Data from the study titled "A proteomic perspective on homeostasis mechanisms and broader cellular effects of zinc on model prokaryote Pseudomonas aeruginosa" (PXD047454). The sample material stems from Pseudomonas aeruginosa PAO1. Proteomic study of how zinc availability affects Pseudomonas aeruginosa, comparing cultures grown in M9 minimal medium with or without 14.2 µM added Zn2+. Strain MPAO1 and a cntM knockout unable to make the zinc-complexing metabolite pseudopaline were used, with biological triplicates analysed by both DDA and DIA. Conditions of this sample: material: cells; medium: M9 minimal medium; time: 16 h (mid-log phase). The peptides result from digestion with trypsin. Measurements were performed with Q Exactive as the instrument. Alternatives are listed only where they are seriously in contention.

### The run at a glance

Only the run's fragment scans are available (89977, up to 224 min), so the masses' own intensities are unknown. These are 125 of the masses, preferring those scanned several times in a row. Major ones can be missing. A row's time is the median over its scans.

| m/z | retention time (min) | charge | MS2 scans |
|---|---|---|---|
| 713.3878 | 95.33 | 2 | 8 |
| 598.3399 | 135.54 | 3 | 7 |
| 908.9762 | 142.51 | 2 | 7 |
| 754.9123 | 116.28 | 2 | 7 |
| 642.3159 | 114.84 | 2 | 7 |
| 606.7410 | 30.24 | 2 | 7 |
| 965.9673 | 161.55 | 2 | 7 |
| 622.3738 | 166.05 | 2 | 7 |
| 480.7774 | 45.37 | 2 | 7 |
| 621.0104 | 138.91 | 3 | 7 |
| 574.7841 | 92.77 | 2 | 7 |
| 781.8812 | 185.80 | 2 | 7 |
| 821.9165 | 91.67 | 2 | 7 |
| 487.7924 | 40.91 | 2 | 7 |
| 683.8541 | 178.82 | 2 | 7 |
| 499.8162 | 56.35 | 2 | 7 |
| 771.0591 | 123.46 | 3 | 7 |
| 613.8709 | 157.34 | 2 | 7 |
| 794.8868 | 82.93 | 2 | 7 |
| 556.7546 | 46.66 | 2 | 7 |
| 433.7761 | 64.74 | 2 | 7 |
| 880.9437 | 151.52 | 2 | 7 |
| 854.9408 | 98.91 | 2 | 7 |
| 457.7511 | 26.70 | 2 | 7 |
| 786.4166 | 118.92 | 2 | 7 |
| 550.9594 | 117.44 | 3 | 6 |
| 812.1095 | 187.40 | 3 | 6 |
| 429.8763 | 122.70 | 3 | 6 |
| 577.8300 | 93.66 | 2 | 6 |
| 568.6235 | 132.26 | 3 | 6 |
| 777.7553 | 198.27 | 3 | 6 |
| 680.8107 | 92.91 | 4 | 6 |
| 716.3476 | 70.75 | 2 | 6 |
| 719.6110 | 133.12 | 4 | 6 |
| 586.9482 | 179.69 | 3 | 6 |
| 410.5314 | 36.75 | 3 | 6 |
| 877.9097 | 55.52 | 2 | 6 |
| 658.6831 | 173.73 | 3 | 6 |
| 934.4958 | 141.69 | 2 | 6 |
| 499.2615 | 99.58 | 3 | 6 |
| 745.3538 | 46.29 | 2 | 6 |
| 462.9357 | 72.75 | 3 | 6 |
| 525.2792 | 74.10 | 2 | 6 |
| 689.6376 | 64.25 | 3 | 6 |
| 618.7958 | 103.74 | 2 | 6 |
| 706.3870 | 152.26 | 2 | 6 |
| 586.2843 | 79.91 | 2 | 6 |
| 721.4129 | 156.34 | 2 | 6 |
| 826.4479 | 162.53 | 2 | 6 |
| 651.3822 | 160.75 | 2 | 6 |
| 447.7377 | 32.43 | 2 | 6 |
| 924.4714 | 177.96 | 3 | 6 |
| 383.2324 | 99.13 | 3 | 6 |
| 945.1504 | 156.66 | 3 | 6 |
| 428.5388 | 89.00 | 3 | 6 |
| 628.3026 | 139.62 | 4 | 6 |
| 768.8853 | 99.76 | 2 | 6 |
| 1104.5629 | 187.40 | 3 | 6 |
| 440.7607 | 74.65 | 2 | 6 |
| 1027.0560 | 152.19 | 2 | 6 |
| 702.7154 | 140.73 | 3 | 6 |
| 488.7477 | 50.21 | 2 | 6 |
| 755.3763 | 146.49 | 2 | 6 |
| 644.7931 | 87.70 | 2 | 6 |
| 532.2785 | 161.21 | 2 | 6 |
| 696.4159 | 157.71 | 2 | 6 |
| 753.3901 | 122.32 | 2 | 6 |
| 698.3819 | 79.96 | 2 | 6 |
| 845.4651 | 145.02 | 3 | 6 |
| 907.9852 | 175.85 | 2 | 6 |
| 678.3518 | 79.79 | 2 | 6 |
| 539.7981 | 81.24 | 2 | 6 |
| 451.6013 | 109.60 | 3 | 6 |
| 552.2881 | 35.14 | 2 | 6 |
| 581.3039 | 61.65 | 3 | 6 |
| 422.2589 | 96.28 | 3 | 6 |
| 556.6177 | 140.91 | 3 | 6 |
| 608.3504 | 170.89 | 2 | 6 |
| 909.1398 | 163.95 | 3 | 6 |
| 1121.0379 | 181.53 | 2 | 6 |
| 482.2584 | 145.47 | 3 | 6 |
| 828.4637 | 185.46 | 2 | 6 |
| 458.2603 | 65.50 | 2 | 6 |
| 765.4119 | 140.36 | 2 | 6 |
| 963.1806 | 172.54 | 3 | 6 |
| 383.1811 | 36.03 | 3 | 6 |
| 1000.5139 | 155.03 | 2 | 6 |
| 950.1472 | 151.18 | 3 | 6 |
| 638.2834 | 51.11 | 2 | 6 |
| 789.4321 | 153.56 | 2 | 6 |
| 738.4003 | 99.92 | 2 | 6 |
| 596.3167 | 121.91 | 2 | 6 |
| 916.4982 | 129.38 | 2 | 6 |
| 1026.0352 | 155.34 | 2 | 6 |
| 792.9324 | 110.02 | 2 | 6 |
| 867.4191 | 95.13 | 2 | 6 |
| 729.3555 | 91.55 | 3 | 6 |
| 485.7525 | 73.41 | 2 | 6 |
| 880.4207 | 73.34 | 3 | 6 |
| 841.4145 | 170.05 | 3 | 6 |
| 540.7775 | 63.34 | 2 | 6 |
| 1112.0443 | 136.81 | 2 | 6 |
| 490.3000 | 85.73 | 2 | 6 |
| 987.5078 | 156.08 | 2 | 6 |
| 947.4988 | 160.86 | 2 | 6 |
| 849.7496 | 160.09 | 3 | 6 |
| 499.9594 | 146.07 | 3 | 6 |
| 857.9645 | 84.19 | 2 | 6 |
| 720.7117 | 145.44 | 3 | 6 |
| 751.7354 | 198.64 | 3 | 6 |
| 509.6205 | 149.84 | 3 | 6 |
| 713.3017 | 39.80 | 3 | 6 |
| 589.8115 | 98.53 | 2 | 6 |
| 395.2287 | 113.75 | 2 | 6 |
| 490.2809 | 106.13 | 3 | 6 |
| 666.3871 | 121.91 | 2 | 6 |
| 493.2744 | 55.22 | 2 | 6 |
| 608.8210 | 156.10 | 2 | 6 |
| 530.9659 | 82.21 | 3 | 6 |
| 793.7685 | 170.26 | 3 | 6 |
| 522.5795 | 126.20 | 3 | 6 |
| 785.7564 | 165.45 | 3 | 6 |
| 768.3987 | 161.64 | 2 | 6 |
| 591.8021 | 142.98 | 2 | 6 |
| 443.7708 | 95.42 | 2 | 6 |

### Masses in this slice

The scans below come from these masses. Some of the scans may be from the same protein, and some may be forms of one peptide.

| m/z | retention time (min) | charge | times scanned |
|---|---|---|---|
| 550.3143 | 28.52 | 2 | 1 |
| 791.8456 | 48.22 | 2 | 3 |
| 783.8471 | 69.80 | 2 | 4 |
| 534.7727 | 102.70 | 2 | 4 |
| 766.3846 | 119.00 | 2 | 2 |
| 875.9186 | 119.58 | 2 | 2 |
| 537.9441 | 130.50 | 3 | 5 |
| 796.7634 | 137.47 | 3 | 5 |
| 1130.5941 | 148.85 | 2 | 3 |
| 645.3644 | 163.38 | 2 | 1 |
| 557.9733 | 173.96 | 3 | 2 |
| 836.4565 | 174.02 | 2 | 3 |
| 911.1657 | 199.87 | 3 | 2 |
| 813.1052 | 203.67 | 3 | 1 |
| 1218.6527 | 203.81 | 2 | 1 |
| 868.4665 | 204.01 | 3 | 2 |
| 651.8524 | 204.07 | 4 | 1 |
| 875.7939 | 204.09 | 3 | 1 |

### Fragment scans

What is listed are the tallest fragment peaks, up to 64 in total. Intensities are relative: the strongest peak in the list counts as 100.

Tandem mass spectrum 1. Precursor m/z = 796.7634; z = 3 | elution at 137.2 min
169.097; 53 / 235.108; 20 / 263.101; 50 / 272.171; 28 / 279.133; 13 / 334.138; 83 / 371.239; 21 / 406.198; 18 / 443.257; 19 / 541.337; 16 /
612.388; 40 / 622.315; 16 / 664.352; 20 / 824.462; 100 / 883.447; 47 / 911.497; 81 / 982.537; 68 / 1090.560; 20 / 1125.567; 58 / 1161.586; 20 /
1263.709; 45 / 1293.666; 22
Peak annotations: y8+ 824.462; y9+ 911.497; y10+ 982.537; b11+ 1125.567; b2-NH3+ 169.097; b9+ 883.447; y13+ 1263.709; y6+ 612.388; y2+ 272.171; b13+ 1293.666; y3+ 371.239; b5+ 443.257; y5+ 541.337
What it could be:
1) KGASVPEVDLEPALASPDAAVVPR, 90%
Protein: Ribonuclease R (rnr, Q9HUM7)

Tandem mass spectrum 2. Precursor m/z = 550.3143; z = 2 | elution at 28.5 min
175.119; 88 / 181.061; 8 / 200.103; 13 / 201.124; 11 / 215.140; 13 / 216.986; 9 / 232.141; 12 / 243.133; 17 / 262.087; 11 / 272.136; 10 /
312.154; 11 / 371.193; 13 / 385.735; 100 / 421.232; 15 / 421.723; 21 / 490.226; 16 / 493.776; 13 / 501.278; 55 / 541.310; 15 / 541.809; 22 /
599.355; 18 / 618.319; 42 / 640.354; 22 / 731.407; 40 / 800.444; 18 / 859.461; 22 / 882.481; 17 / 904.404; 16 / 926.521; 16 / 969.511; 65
Peak annotations: y6++ 385.735; y1+ 175.119; y8-NH3+ 969.511; y4+ 501.278; y5-NH3+ 640.354; precursor-NH3++ 541.809; b5+ 599.355; y7-NH3+ 882.481; EI internal 243.133; precursor-H2O++ 541.310; y8++ 493.776; EI-CO internal 215.140; b2+ 201.124; b3-H2O+ 312.154
What it could be:
1) ISEIRPTQR, 85%
Protein: Ribonuclease R (rnr, Q9HUM7)

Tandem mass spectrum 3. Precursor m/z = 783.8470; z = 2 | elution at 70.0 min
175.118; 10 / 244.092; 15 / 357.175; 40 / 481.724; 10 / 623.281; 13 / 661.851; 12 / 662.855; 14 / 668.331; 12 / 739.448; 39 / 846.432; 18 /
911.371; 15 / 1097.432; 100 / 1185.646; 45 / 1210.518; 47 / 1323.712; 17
Peak annotations: y9+ 1097.432; y10+ 1210.518; b3+ 357.175; y7+ 911.371; DQ internal 244.092; y5+ 623.281; y1+ 175.118
What it could be:
1) LDQLGEQC(cam)SMTER, 90%
Protein: Ribonuclease R (rnr, Q9HUM7)

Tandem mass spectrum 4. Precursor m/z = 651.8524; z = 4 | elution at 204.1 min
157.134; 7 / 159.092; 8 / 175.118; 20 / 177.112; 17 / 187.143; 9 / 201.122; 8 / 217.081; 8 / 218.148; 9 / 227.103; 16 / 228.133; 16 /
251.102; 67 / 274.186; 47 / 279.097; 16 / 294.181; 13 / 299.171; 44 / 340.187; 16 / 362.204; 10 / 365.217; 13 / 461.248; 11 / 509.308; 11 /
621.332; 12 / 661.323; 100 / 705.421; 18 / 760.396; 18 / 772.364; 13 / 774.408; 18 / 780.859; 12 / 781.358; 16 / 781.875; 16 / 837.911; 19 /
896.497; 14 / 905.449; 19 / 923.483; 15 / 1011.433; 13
Peak annotations: y6+ 661.323; y2+ 274.186; b3+ 299.171; y1+ 175.118; y8+ 905.449; y7+ 774.408; b7+ 705.421; b2+ 228.133; PEL internal 340.187; PE internal 227.103; PPV internal 294.181; PPVA internal 365.217; b5+ 509.308; TD internal 217.081
What it could be:
1) VQALPPVAPELLAQAAEMLGNTDVR isolated at M+1, 90%
Protein: Ribonuclease R (rnr, Q9HUM7)

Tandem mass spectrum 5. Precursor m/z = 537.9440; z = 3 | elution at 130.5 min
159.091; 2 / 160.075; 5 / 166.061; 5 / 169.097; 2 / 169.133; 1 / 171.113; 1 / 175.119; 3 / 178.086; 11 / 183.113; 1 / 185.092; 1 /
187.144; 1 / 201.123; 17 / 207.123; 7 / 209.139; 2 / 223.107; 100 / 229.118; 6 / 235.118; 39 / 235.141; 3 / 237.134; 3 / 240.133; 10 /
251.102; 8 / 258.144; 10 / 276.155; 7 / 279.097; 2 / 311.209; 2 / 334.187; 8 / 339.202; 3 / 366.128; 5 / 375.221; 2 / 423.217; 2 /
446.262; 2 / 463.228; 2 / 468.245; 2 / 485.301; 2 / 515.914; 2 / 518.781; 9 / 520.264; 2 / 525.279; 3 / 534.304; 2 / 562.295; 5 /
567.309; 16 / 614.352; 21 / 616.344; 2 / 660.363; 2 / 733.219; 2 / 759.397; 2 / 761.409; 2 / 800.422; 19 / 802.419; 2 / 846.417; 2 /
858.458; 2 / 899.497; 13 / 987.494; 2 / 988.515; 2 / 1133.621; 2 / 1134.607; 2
Peak annotations: a2+ 223.107; PH internal 235.118; y6+ 614.352; y7+ 800.422; DI-CO internal 201.123; y10++ 567.309; y8+ 899.497; y2-H2O+ 258.144; PAA internal 240.133; y9++ 518.781; PHV internal 334.187; b2+ 251.102; PH-CO internal 207.123; y2+ 276.155; DI internal 229.118; b3+ 366.128; PAAV internal 339.202; HV internal 237.134; DIPH internal 463.228; imm(W) 159.091; YD internal 279.097; y3+ 375.221; y4+ 446.262; PHVW internal 520.264; y10+ 1133.621; HV-CO internal 209.139; PA internal 169.097; PAAVE internal 468.245; AV internal 171.113
What it could be:
1) SYDIPHVWPAAVEK, 99%
Protein: Ribonuclease R (rnr, Q9HUM7)

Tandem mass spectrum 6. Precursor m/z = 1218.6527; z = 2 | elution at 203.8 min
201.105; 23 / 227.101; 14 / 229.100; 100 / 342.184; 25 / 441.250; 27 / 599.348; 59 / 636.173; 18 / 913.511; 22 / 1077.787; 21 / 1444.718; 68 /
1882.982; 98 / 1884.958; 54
Peak annotations: PM internal 229.100; y17+ 1882.982; y13+ 1444.718; y5+ 599.348; b4+ 441.250; IPM internal 342.184; PM-CO internal 201.105; y8+ 913.511; PE internal 227.101
What it could be:
1) VIPMLPEVLSNGLC(cam)SLNPLVDR, 60%
Protein: Ribonuclease R (rnr, Q9HUM7), if the peptide is right

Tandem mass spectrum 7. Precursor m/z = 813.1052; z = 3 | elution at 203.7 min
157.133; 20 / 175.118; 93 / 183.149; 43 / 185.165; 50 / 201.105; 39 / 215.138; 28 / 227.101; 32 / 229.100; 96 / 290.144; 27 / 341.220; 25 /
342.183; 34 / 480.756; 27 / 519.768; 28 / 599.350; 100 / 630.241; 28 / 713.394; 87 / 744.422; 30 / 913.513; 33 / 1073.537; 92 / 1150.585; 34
Peak annotations: y5+ 599.350; PM internal 229.100; y1+ 175.118; y9+ 1073.537; y6+ 713.394; a2+ 185.165; PM-CO internal 201.105; IPM internal 342.183; y8+ 913.513; PE internal 227.101; y2+ 290.144
What it could be:
1) VIPMLPEVLSNGLC(cam)SLNPLVDR isolated at M+1, 90%
Protein: Ribonuclease R (rnr, Q9HUM7)

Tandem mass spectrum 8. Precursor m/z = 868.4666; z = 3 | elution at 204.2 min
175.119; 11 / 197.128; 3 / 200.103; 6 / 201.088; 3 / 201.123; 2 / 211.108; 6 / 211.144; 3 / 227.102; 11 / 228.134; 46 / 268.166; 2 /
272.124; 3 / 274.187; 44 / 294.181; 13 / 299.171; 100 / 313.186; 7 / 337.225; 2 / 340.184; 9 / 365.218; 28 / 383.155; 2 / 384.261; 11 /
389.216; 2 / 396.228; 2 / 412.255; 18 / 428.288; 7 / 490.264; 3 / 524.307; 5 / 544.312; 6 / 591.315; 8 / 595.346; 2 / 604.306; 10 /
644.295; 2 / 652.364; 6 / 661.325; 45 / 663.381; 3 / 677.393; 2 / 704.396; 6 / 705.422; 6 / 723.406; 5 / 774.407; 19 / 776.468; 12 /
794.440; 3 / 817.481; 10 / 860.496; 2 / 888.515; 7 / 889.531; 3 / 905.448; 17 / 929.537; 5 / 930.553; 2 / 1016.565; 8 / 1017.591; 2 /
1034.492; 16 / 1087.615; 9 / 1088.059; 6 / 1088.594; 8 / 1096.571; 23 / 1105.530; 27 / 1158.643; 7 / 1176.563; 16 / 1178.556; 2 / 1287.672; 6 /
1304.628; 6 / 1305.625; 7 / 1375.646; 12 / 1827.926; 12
Peak annotations: b3+ 299.171; b2+ 228.134; y6+ 661.325; y2+ 274.187; PPVA internal 365.218; y10+ 1105.530; y21++ 1096.571; y7+ 774.407; b4+ 412.255; y8+ 905.448; y9+ 1034.492; y11+ 1176.563; PPV internal 294.181; y17+ 1827.926; b8+ 776.468; y13+ 1375.646; y1+ 175.119; a4+ 384.261; PE internal 227.102; y5+ 604.306; PEL internal 340.184; PPVAPE internal 591.315; y12+ isotope 1305.625; QAL internal 313.186; QA internal 200.103; PELLAQ internal 652.364; b7+ 705.422; y12+ 1304.628; b2-NH3+ 211.108; y21-NH3++ 1088.059; PELLA internal 524.307; AE internal 201.088; y4+ 490.264; LP internal 211.144; PV internal 197.128; AAE internal 272.124; y3+ 389.216; PVA internal 268.166; y6-NH3+ 644.295
What it could be:
1) VQALPPVAPELLAQAAEMLGNTDVR, 99%
Protein: Ribonuclease R (rnr, Q9HUM7)

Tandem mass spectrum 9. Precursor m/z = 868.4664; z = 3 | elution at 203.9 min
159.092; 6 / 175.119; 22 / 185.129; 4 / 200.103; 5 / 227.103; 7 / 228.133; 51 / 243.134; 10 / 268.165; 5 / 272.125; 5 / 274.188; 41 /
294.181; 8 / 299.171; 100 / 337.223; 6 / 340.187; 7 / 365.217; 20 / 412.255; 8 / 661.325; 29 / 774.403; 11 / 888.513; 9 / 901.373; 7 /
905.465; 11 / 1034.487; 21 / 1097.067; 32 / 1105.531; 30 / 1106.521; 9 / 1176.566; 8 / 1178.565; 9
The same precursor as scan 8 and at about the same time. Recurring here: scan 8's b4+, y1+, y2+, y6+, y7+, y9+, y10+ and y11+.
Peak annotations: b3+ 299.171; b2+ 228.133; y2+ 274.188; y10+ 1105.531; y6+ 661.325; y1+ 175.119; y9+ 1034.487; PPVA internal 365.217; y7+ 774.403; EL internal 243.134; y11+ 1176.566; PPV internal 294.181; b4+ 412.255; PE internal 227.103; PEL internal 340.187; QA internal 200.103; AAE internal 272.125; PVA internal 268.165; AL internal 185.129
What it could be:
1) VQALPPVAPELLAQAAEMLGNTDVR, 90%
Protein: Ribonuclease R (rnr, Q9HUM7)

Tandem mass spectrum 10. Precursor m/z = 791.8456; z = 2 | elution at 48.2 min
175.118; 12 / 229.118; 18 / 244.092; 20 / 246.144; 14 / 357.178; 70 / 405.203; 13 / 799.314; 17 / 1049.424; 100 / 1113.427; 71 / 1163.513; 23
Against scan 3, the neutral mass is about 16.00 Da heavier. Shared peaks include scan 3's b3+ and y1+. Moved by the same mass: that scan's y9+ to 1113.427.
Peak annotations: y9-CH4SO+ 1049.424; y9+ 1113.427; b3+ 357.178; DQ internal 244.092; b2+ 229.118; y6+ 799.314; y3+ 405.203; y1+ 175.118
What it could be:
1) LDQLGEQC(cam)SM(ox)TER, 99%
Protein: Ribonuclease R (rnr, Q9HUM7)

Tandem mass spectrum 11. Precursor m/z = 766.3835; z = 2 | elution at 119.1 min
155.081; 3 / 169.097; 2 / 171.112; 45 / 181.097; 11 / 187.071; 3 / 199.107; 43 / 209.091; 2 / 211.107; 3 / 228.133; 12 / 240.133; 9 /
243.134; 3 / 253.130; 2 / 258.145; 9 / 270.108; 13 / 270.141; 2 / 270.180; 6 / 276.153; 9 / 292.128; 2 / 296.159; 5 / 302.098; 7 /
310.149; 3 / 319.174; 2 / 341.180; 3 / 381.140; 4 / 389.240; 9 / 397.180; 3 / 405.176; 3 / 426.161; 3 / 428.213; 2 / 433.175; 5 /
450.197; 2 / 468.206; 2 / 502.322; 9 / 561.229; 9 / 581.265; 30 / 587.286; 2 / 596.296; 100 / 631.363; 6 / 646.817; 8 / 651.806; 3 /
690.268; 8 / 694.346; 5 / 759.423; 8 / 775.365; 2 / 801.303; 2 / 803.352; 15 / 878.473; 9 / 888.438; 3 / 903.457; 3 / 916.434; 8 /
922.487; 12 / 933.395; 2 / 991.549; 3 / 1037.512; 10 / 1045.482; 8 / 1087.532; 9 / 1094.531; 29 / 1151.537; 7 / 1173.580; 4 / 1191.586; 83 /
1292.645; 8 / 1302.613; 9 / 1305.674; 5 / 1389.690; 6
Peak annotations: y10++ 596.296; y10+ 1191.586; PT-CO internal 171.112; PT internal 199.107; y9+ 1094.531; PGD internal 270.108; y7+ 922.487; PT-H2O internal 181.097; y8+ 1037.512; y2+ 276.153; b3+ 240.133; y4+ 502.322; y2-H2O+ 258.145; y3+ 389.240; PGDYQ internal 561.229; y11+ 1292.645; y6+ 759.423; y11++ 646.817; PGDYQE internal 690.268; y5+ 631.363; y12+ 1389.690; PTP internal 296.159; y10-H2O+ 1173.580; PG internal 155.081; EL internal 243.134; b4+ 341.180; PTPGD internal 468.206; YQ internal 292.128; AP internal 169.097; y10-H2O++ 587.286
What it could be:
1) AAPTPGDYQELLEK, 99%
Protein: Ribonuclease R (rnr, Q9HUM7)

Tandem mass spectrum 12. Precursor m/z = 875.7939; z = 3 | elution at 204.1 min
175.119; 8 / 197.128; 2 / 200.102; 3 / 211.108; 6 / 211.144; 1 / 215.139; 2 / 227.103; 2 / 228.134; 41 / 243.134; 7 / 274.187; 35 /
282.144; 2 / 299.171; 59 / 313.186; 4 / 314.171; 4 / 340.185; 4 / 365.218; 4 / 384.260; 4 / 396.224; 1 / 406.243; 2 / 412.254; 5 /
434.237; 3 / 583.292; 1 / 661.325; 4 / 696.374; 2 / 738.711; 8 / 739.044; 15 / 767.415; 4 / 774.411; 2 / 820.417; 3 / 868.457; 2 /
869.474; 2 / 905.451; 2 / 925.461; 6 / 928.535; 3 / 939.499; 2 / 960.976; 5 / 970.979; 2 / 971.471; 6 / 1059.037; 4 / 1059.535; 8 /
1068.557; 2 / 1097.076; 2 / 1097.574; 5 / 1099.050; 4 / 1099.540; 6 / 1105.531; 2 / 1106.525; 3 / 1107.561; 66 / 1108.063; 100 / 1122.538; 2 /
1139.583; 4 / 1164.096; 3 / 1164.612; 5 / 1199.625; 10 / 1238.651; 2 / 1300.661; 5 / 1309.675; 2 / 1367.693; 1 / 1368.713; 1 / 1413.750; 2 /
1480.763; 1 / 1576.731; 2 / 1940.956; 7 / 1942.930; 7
Relative to scan 8, the neutral mass is about 21.98 Da heavier. The peaks in common include that scan's b3+, b4+, y1+, y2+, y6+, y7+, y8+ and y10+. Moved by the same mass, divided by the ion's charge: that scan's y21++ to 1107.561.
Peak annotations: y21++ isotope 1108.063; y21++ 1107.561; b3+ 299.171; b2+ 228.134; y2+ 274.187; y23++ 1199.625; y20++ isotope 1059.535; y1+ 175.119; b2-NH3+ 211.108; y17++ 925.461; y18++ 960.976; b4+ 412.254; a4+ 384.260; y6+ 661.325; y20++ 1059.037; PPVA internal 365.218; QAL internal 313.186; y21-NH3++ 1099.050; y22++ 1164.096; QA internal 200.102; PV internal 197.128; y8+ 905.451; y7+ 774.411; b3-NH3+ 282.144; y10+ 1105.531; LP internal 211.144
What it could be:
1) VQALPPVAPELLAQAAEMLGNTDVR, carrying a sodium ion in place of a proton (+21.982 Da) at an undetermined site, 90%
Protein: Ribonuclease R (rnr, Q9HUM7)

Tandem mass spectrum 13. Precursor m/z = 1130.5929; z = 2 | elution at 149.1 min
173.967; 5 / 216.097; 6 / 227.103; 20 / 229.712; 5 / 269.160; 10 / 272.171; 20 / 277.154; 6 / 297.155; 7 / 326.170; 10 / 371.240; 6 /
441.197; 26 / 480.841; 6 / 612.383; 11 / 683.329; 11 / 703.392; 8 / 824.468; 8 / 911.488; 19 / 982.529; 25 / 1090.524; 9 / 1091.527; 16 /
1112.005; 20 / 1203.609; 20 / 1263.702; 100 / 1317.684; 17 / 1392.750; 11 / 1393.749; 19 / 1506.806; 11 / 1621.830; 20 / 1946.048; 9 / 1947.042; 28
Compared with scan 1, this peptide measures about 128.10 Da lighter. Shared peaks include that scan's y2+, y3+, y6+, y8+, y9+, y10+ and y13+.
Peak annotations: y13+ 1263.702; PEVD internal 441.197; y10+ 982.529; PE internal 227.103; y2+ 272.171; y9+ 911.488; y14+ isotope 1393.749; y6+ 612.383; PEVDLE internal 683.329; y14+ 1392.750; VPE internal 326.170; y8+ 824.468; b4-H2O+ 297.155; y3+ 371.240; b3+ 216.097
What it could be:
1) GASVPEVDLEPALASPDAAVVPR, 90%
Protein: Ribonuclease R (rnr, Q9HUM7)

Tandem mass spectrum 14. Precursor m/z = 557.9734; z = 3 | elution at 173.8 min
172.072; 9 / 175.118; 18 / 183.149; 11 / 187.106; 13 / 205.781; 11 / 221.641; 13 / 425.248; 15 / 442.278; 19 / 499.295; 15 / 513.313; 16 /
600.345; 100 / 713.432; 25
Peak annotations: y6+ 600.345; y7+ 713.432; y4+ 442.278; y1+ 175.118; y5+ 513.313; y4-NH3+ 425.248; y4++ 221.641; GN internal 172.072
What it could be:
1) IDFELAGNVLSAPIGR, 90%
Protein: Ribonuclease R (rnr, Q9HUM7)

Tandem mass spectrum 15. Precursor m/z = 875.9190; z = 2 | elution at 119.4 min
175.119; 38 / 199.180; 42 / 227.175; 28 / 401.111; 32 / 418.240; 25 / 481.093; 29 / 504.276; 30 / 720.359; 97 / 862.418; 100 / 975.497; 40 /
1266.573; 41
Peak annotations: y8+ 862.418; a2+ 199.180; y11+ 1266.573; y9+ 975.497; y1+ 175.119; b2+ 227.175; y4+ 418.240
What it could be:
1) LIEEC(cam)MLC(cam)ANVATAR, 90%
Protein: Ribonuclease R (rnr, Q9HUM7)

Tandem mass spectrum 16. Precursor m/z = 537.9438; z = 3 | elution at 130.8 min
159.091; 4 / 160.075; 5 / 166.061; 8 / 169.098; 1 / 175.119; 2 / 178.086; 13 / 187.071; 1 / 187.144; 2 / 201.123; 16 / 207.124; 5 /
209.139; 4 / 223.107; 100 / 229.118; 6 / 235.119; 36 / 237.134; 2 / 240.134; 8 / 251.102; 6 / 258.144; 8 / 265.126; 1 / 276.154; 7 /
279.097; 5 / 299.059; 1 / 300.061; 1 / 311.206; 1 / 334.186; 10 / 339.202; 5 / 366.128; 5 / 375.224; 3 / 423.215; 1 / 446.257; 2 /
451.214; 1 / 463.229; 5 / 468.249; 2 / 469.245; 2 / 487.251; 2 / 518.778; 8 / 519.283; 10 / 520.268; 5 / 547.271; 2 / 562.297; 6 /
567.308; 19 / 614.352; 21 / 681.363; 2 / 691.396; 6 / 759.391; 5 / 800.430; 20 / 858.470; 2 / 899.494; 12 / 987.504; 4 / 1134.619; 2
Same precursor as scan 5 and at about the same time. Shared peaks include scan 5's y2+, y3+, y4+, y6+, y7+, y8+, y9++ and y10++.
Peak annotations: a2+ 223.107; PH internal 235.119; y6+ 614.352; y7+ 800.430; y10++ 567.308; DI-CO internal 201.123; y8+ 899.494; PHV internal 334.186; y9++ isotope 519.283; PAA internal 240.134; y2-H2O+ 258.144; y9++ 518.778; y2+ 276.154; b2+ 251.102; DI internal 229.118; PH-CO internal 207.124; PAAV internal 339.202; DIPH internal 463.229; b3+ 366.128; PHVW internal 520.268; YD internal 279.097; HV-CO internal 209.139; imm(W) 159.091; y3+ 375.224; y12++ 681.363; HV internal 237.134; y4+ 446.257; HVW internal 423.215; PA internal 169.098
What it could be:
1) SYDIPHVWPAAVEK, 99%
Protein: Ribonuclease R (rnr, Q9HUM7)

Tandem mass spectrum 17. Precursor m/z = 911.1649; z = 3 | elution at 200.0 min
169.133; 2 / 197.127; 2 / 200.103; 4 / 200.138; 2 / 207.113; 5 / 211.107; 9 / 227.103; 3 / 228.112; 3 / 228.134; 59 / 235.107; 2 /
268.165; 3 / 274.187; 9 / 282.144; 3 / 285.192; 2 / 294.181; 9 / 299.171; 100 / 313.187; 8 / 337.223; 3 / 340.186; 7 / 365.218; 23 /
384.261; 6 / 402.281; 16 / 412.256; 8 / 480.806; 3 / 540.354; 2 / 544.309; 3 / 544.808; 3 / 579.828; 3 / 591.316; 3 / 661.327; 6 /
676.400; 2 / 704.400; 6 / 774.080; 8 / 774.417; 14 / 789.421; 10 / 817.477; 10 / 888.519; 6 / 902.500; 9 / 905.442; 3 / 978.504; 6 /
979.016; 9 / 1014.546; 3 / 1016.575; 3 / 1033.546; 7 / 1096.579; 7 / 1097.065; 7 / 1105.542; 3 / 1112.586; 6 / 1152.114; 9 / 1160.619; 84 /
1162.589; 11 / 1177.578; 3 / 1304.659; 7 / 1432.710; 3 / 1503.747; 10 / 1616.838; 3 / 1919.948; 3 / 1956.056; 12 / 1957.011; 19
Relative to scan 8, the neutral mass is about 128.09 Da heavier. The peaks in common include that scan's b2+, b3+ and b4+. Shifted by that mass: scan 8's y2+ to 402.281 (y3+ here), y6+ to 789.421 (y7+ here), y7+ to 902.500 (y8+ here), y8+ to 1033.546 (y9+ here), y9+ to 1162.589 (y10+ here).
Peak annotations: b3+ 299.171; y22++ 1160.619; b2+ 228.134; PPVA internal 365.218; y3+ 402.281; y10+ 1162.589; y7+ 789.421; y14+ 1503.747; y8+ 902.500; y22-NH3++ 1152.114; b2-NH3+ 211.107; PPV internal 294.181; b4+ 412.256; QAL internal 313.187; y12+ 1304.659; PEL internal 340.186; y9+ 1033.546; y18++ 978.504; a4+ 384.261; QA internal 200.103; b3-NH3+ 282.144; y13+ 1432.710; PPVAPE internal 591.316; y15+ 1616.838; PVA internal 268.165; PE internal 227.103; PV-CO internal 169.133; PV internal 197.127; a2+ 200.138
What it could be:
1) VQALPPVAPELLAQAAEMLGNTDVRK, 99%
Protein: Ribonuclease R (rnr, Q9HUM7)

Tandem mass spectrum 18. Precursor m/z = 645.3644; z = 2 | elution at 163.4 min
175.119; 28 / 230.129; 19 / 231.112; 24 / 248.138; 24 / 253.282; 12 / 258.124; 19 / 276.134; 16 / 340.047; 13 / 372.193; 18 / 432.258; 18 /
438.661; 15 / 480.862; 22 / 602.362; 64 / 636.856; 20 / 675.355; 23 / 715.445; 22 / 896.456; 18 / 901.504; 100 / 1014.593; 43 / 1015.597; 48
Peak annotations: y9+ 901.504; y6+ 602.362; y10+ isotope 1015.597; y10+ 1014.593; y1+ 175.119; a2+ 248.138; y7+ 715.445; precursor-NH3++ 636.856; b2-H2O+ 258.124; y4+ 432.258; b3-NH3+ 372.193; b2+ 276.134
What it could be:
1) QFLGELGLSLGR, 99%
Protein: Ribonuclease R (rnr, Q9HUM7)

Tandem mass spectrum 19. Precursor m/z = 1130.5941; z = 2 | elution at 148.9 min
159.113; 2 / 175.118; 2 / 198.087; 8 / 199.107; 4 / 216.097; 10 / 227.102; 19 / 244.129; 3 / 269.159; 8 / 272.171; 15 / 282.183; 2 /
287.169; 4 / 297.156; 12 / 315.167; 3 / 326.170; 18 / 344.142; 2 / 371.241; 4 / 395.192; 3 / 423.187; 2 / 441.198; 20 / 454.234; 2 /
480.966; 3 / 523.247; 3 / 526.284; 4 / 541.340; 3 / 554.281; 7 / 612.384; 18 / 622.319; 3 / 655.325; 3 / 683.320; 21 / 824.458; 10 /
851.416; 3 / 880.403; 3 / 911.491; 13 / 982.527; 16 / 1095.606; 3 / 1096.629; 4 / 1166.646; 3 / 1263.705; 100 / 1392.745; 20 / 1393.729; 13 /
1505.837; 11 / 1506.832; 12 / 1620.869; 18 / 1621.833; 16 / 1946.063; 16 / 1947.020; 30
Same precursor as scan 13 and at about the same time. Recurring here: scan 13's y2+, y3+, y6+, y8+, y9+, y10+, y13+ and y14+.
Peak annotations: y13+ 1263.705; PEVDLE internal 683.320; y14+ 1392.745; PEVD internal 441.198; PE internal 227.102; y16+ 1620.869; y6+ 612.384; VPE internal 326.170; y10+ 982.527; y2+ 272.171; y9+ 911.491; y15+ isotope 1506.832; b4-H2O+ 297.156; y15+ 1505.837; y8+ 824.458; b3+ 216.097; b3-H2O+ 198.087; PEVDL internal 554.281; a4+ 287.169; y3+ 371.241; PE-CO internal 199.107; y11+ 1095.606; b6-H2O+ 523.247; y12+ 1166.646; b7-H2O+ 622.319; b4+ 315.167; y5+ 541.340; PAL internal 282.183; y1+ 175.118; EVD internal 344.142
What it could be:
1) GASVPEVDLEPALASPDAAVVPR, 99%
Protein: Ribonuclease R (rnr, Q9HUM7)

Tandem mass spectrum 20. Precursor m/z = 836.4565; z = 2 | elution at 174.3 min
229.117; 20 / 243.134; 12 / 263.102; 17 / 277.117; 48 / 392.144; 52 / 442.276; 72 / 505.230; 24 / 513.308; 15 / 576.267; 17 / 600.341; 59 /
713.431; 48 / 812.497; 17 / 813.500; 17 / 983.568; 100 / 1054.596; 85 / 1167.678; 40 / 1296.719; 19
The same neutral mass as scan 14, at another charge and at about the same time. Recurring here: that scan's y4+, y5+, y6+ and y7+.
Peak annotations: y10+ 983.568; y11+ 1054.596; y4+ 442.276; y6+ 600.341; DFE internal 392.144; y7+ 713.431; FE internal 277.117; y12+ 1167.678; b4+ 505.230; b2+ 229.117; y13+ 1296.719; y8+ isotope 813.500; y8+ 812.497; DF internal 263.102; y5+ 513.308; EL internal 243.134
What it could be:
1) IDFELAGNVLSAPIGR, 99%
Protein: Ribonuclease R (rnr, Q9HUM7)

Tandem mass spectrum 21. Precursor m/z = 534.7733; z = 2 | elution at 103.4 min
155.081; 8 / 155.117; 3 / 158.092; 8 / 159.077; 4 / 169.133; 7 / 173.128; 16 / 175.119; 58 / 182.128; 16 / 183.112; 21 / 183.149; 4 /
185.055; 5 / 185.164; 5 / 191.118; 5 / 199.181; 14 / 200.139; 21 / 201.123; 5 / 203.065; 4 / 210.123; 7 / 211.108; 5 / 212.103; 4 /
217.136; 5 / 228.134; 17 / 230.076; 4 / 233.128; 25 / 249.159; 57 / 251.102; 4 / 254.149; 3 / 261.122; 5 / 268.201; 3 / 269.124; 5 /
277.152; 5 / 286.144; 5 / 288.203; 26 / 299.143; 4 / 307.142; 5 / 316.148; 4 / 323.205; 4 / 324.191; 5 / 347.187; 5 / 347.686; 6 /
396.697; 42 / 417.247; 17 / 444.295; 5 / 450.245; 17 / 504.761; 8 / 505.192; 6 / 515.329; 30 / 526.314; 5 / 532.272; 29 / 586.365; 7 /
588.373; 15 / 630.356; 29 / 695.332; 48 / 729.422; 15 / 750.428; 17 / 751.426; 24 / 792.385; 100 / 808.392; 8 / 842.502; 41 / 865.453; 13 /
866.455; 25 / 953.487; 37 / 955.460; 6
Peak annotations: y6+ 792.385; y1+ 175.119; a2+ 249.159; y5+ 695.332; y6++ 396.697; y4+ 532.272; y2+ 288.203; YP-CO internal 233.128; y3+ 417.247; y1-NH3+ 158.092; y7+ 955.460; PYDE internal 505.192; YP internal 261.122; b2+ 277.152
What it could be:
1) IYPYDELR, 99%
Protein: Ribonuclease R (rnr, Q9HUM7)

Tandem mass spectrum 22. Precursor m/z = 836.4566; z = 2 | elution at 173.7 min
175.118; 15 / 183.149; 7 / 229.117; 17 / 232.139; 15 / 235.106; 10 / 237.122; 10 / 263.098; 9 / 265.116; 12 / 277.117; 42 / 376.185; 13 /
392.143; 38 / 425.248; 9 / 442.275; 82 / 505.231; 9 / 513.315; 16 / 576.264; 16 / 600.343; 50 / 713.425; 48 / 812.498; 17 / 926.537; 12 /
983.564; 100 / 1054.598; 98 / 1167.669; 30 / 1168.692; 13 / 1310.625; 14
Same precursor as scan 20. The peaks in common include that scan's y4+, y5+, y6+, y7+, y8+, y10+, y11+ and y12+.
Peak annotations: y10+ 983.564; y11+ 1054.598; y4+ 442.275; y6+ 600.343; y7+ 713.425; FE internal 277.117; DFE internal 392.143; y12+ 1167.669; y8+ 812.498; b2+ 229.117; y5+ 513.315; y1+ 175.118; y2+ 232.139; b3+ 376.185; y9+ 926.537; b4+ 505.231; y4-NH3+ 425.248
What it could be:
1) IDFELAGNVLSAPIGR, 99%
Protein: Ribonuclease R (rnr, Q9HUM7)

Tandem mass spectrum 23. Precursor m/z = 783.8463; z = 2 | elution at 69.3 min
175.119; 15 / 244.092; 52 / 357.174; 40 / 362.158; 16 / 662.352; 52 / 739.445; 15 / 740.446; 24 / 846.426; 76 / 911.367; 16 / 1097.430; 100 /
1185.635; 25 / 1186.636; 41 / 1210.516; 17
The same precursor as scan 3. Shared peaks include scan 3's b3+, y1+, y7+, y9+ and y10+.
Peak annotations: y9+ 1097.430; b3+ 357.174; y10+ 1210.516; y7+ 911.367; y1+ 175.119
What it could be:
1) LDQLGEQC(cam)SMTER, 90%
Protein: Ribonuclease R (rnr, Q9HUM7)

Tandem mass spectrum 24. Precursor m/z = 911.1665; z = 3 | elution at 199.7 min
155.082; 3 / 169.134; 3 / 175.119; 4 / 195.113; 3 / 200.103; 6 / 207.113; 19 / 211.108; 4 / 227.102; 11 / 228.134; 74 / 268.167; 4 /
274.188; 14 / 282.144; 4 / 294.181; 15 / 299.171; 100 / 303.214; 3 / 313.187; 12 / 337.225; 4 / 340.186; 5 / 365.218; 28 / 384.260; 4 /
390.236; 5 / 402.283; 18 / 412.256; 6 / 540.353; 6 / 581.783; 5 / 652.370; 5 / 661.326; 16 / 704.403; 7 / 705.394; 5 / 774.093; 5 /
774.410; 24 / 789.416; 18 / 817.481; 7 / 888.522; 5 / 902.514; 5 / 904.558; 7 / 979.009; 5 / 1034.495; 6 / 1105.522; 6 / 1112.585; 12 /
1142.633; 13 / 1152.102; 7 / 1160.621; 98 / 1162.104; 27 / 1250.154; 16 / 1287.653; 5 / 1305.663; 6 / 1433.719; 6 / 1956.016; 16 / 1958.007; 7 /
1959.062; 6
Same precursor as scan 17 and at about the same time. The peaks in common include scan 17's b2+, b3+, b4+, y3+, y7+, y8+ and y22++.
Peak annotations: b3+ 299.171; y22++ 1160.621; b2+ 228.134; PPVA internal 365.218; y7+ 789.416; y3+ 402.283; y18+ 1956.016; PPV internal 294.181; QAL internal 313.187; PE internal 227.102; y22-NH3++ 1152.102; QA internal 200.103; b4+ 412.256; y8+ 902.514; PELLAQ internal 652.370; PEL internal 340.186; b3-NH3+ 282.144; PVA internal 268.167; b2-NH3+ 211.108; a4+ 384.260; y2+ 303.214; PP internal 195.113
What it could be:
1) VQALPPVAPELLAQAAEMLGNTDVRK, 90%
Protein: Ribonuclease R (rnr, Q9HUM7)

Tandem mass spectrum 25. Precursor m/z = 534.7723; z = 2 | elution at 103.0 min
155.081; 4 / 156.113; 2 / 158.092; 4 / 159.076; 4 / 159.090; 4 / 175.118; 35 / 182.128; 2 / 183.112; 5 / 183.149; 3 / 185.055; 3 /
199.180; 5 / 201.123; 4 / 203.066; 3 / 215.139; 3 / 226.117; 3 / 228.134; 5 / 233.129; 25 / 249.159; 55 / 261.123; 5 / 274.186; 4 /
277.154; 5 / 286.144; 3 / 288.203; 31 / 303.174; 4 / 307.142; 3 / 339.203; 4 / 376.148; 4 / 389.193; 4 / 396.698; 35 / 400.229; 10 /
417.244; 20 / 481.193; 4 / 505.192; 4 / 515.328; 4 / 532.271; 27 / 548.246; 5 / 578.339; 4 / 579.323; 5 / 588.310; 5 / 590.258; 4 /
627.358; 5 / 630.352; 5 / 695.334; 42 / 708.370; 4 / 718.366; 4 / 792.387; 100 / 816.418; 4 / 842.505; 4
Same precursor as scan 21 and at about the same time. Shared peaks include that scan's b2+, y1+, y2+, y3+, y4+, y5+, y6+ and y6++.
Peak annotations: y6+ 792.387; a2+ 249.159; y5+ 695.334; y1+ 175.118; y6++ 396.698; y2+ 288.203; y4+ 532.271; YP-CO internal 233.129; y3+ 417.244; b2+ 277.154; YP internal 261.123; y1-NH3+ 158.092; PYDE internal 505.192; PYD internal 376.148
What it could be:
1) IYPYDELR, 99%
Protein: Ribonuclease R (rnr, Q9HUM7)

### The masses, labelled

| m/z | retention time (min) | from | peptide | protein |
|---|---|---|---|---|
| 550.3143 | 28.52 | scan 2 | ISEIRPTQR | rnr |
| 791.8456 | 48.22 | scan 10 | LDQLGEQC(cam)SM(ox)TER | rnr |
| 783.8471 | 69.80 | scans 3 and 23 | LDQLGEQC(cam)SMTER | rnr |
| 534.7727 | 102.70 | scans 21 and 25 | IYPYDELR | rnr |
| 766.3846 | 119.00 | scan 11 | AAPTPGDYQELLEK | rnr |
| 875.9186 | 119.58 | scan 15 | LIEEC(cam)MLC(cam)ANVATAR | rnr |
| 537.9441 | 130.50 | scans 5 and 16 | SYDIPHVWPAAVEK | rnr |
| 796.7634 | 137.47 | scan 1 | KGASVPEVDLEPALASPDAAVVPR | rnr |
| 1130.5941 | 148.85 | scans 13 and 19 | GASVPEVDLEPALASPDAAVVPR | rnr |
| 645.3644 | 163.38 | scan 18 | QFLGELGLSLGR | rnr |
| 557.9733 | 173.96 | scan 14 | IDFELAGNVLSAPIGR | rnr |
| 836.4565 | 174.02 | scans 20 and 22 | IDFELAGNVLSAPIGR | rnr |
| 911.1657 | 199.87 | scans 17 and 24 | VQALPPVAPELLAQAAEMLGNTDVRK | rnr |
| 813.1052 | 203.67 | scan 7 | VIPMLPEVLSNGLC(cam)SLNPLVDR isolated at M+1 | rnr |
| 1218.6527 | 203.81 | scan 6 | VIPMLPEVLSNGLC(cam)SLNPLVDR (uncertain) | rnr, if the peptide is right |
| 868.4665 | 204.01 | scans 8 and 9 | VQALPPVAPELLAQAAEMLGNTDVR | rnr |
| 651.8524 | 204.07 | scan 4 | VQALPPVAPELLAQAAEMLGNTDVR isolated at M+1 | rnr |
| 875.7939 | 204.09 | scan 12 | VQALPPVAPELLAQAAEMLGNTDVR plus a sodium ion in place of a proton (+21.982 Da), site not determined | rnr |

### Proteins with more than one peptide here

- Scans 1, 2, 3, 4, 5, 7, 8, 9, 10, 11, 12, 13, 14, 15, 16, 17, 18, 19, 20, 21, 22, 23, 24 and 25: 13 peptides of Ribonuclease R (rnr, Q9HUM7). These scans cover residues 234-247, 333-354, 453-461, 467-481, 508-519, 522-535, 618-638, 737-752, 771-794 and 800-825 of its 904 residues. Scan 6 may belong here too.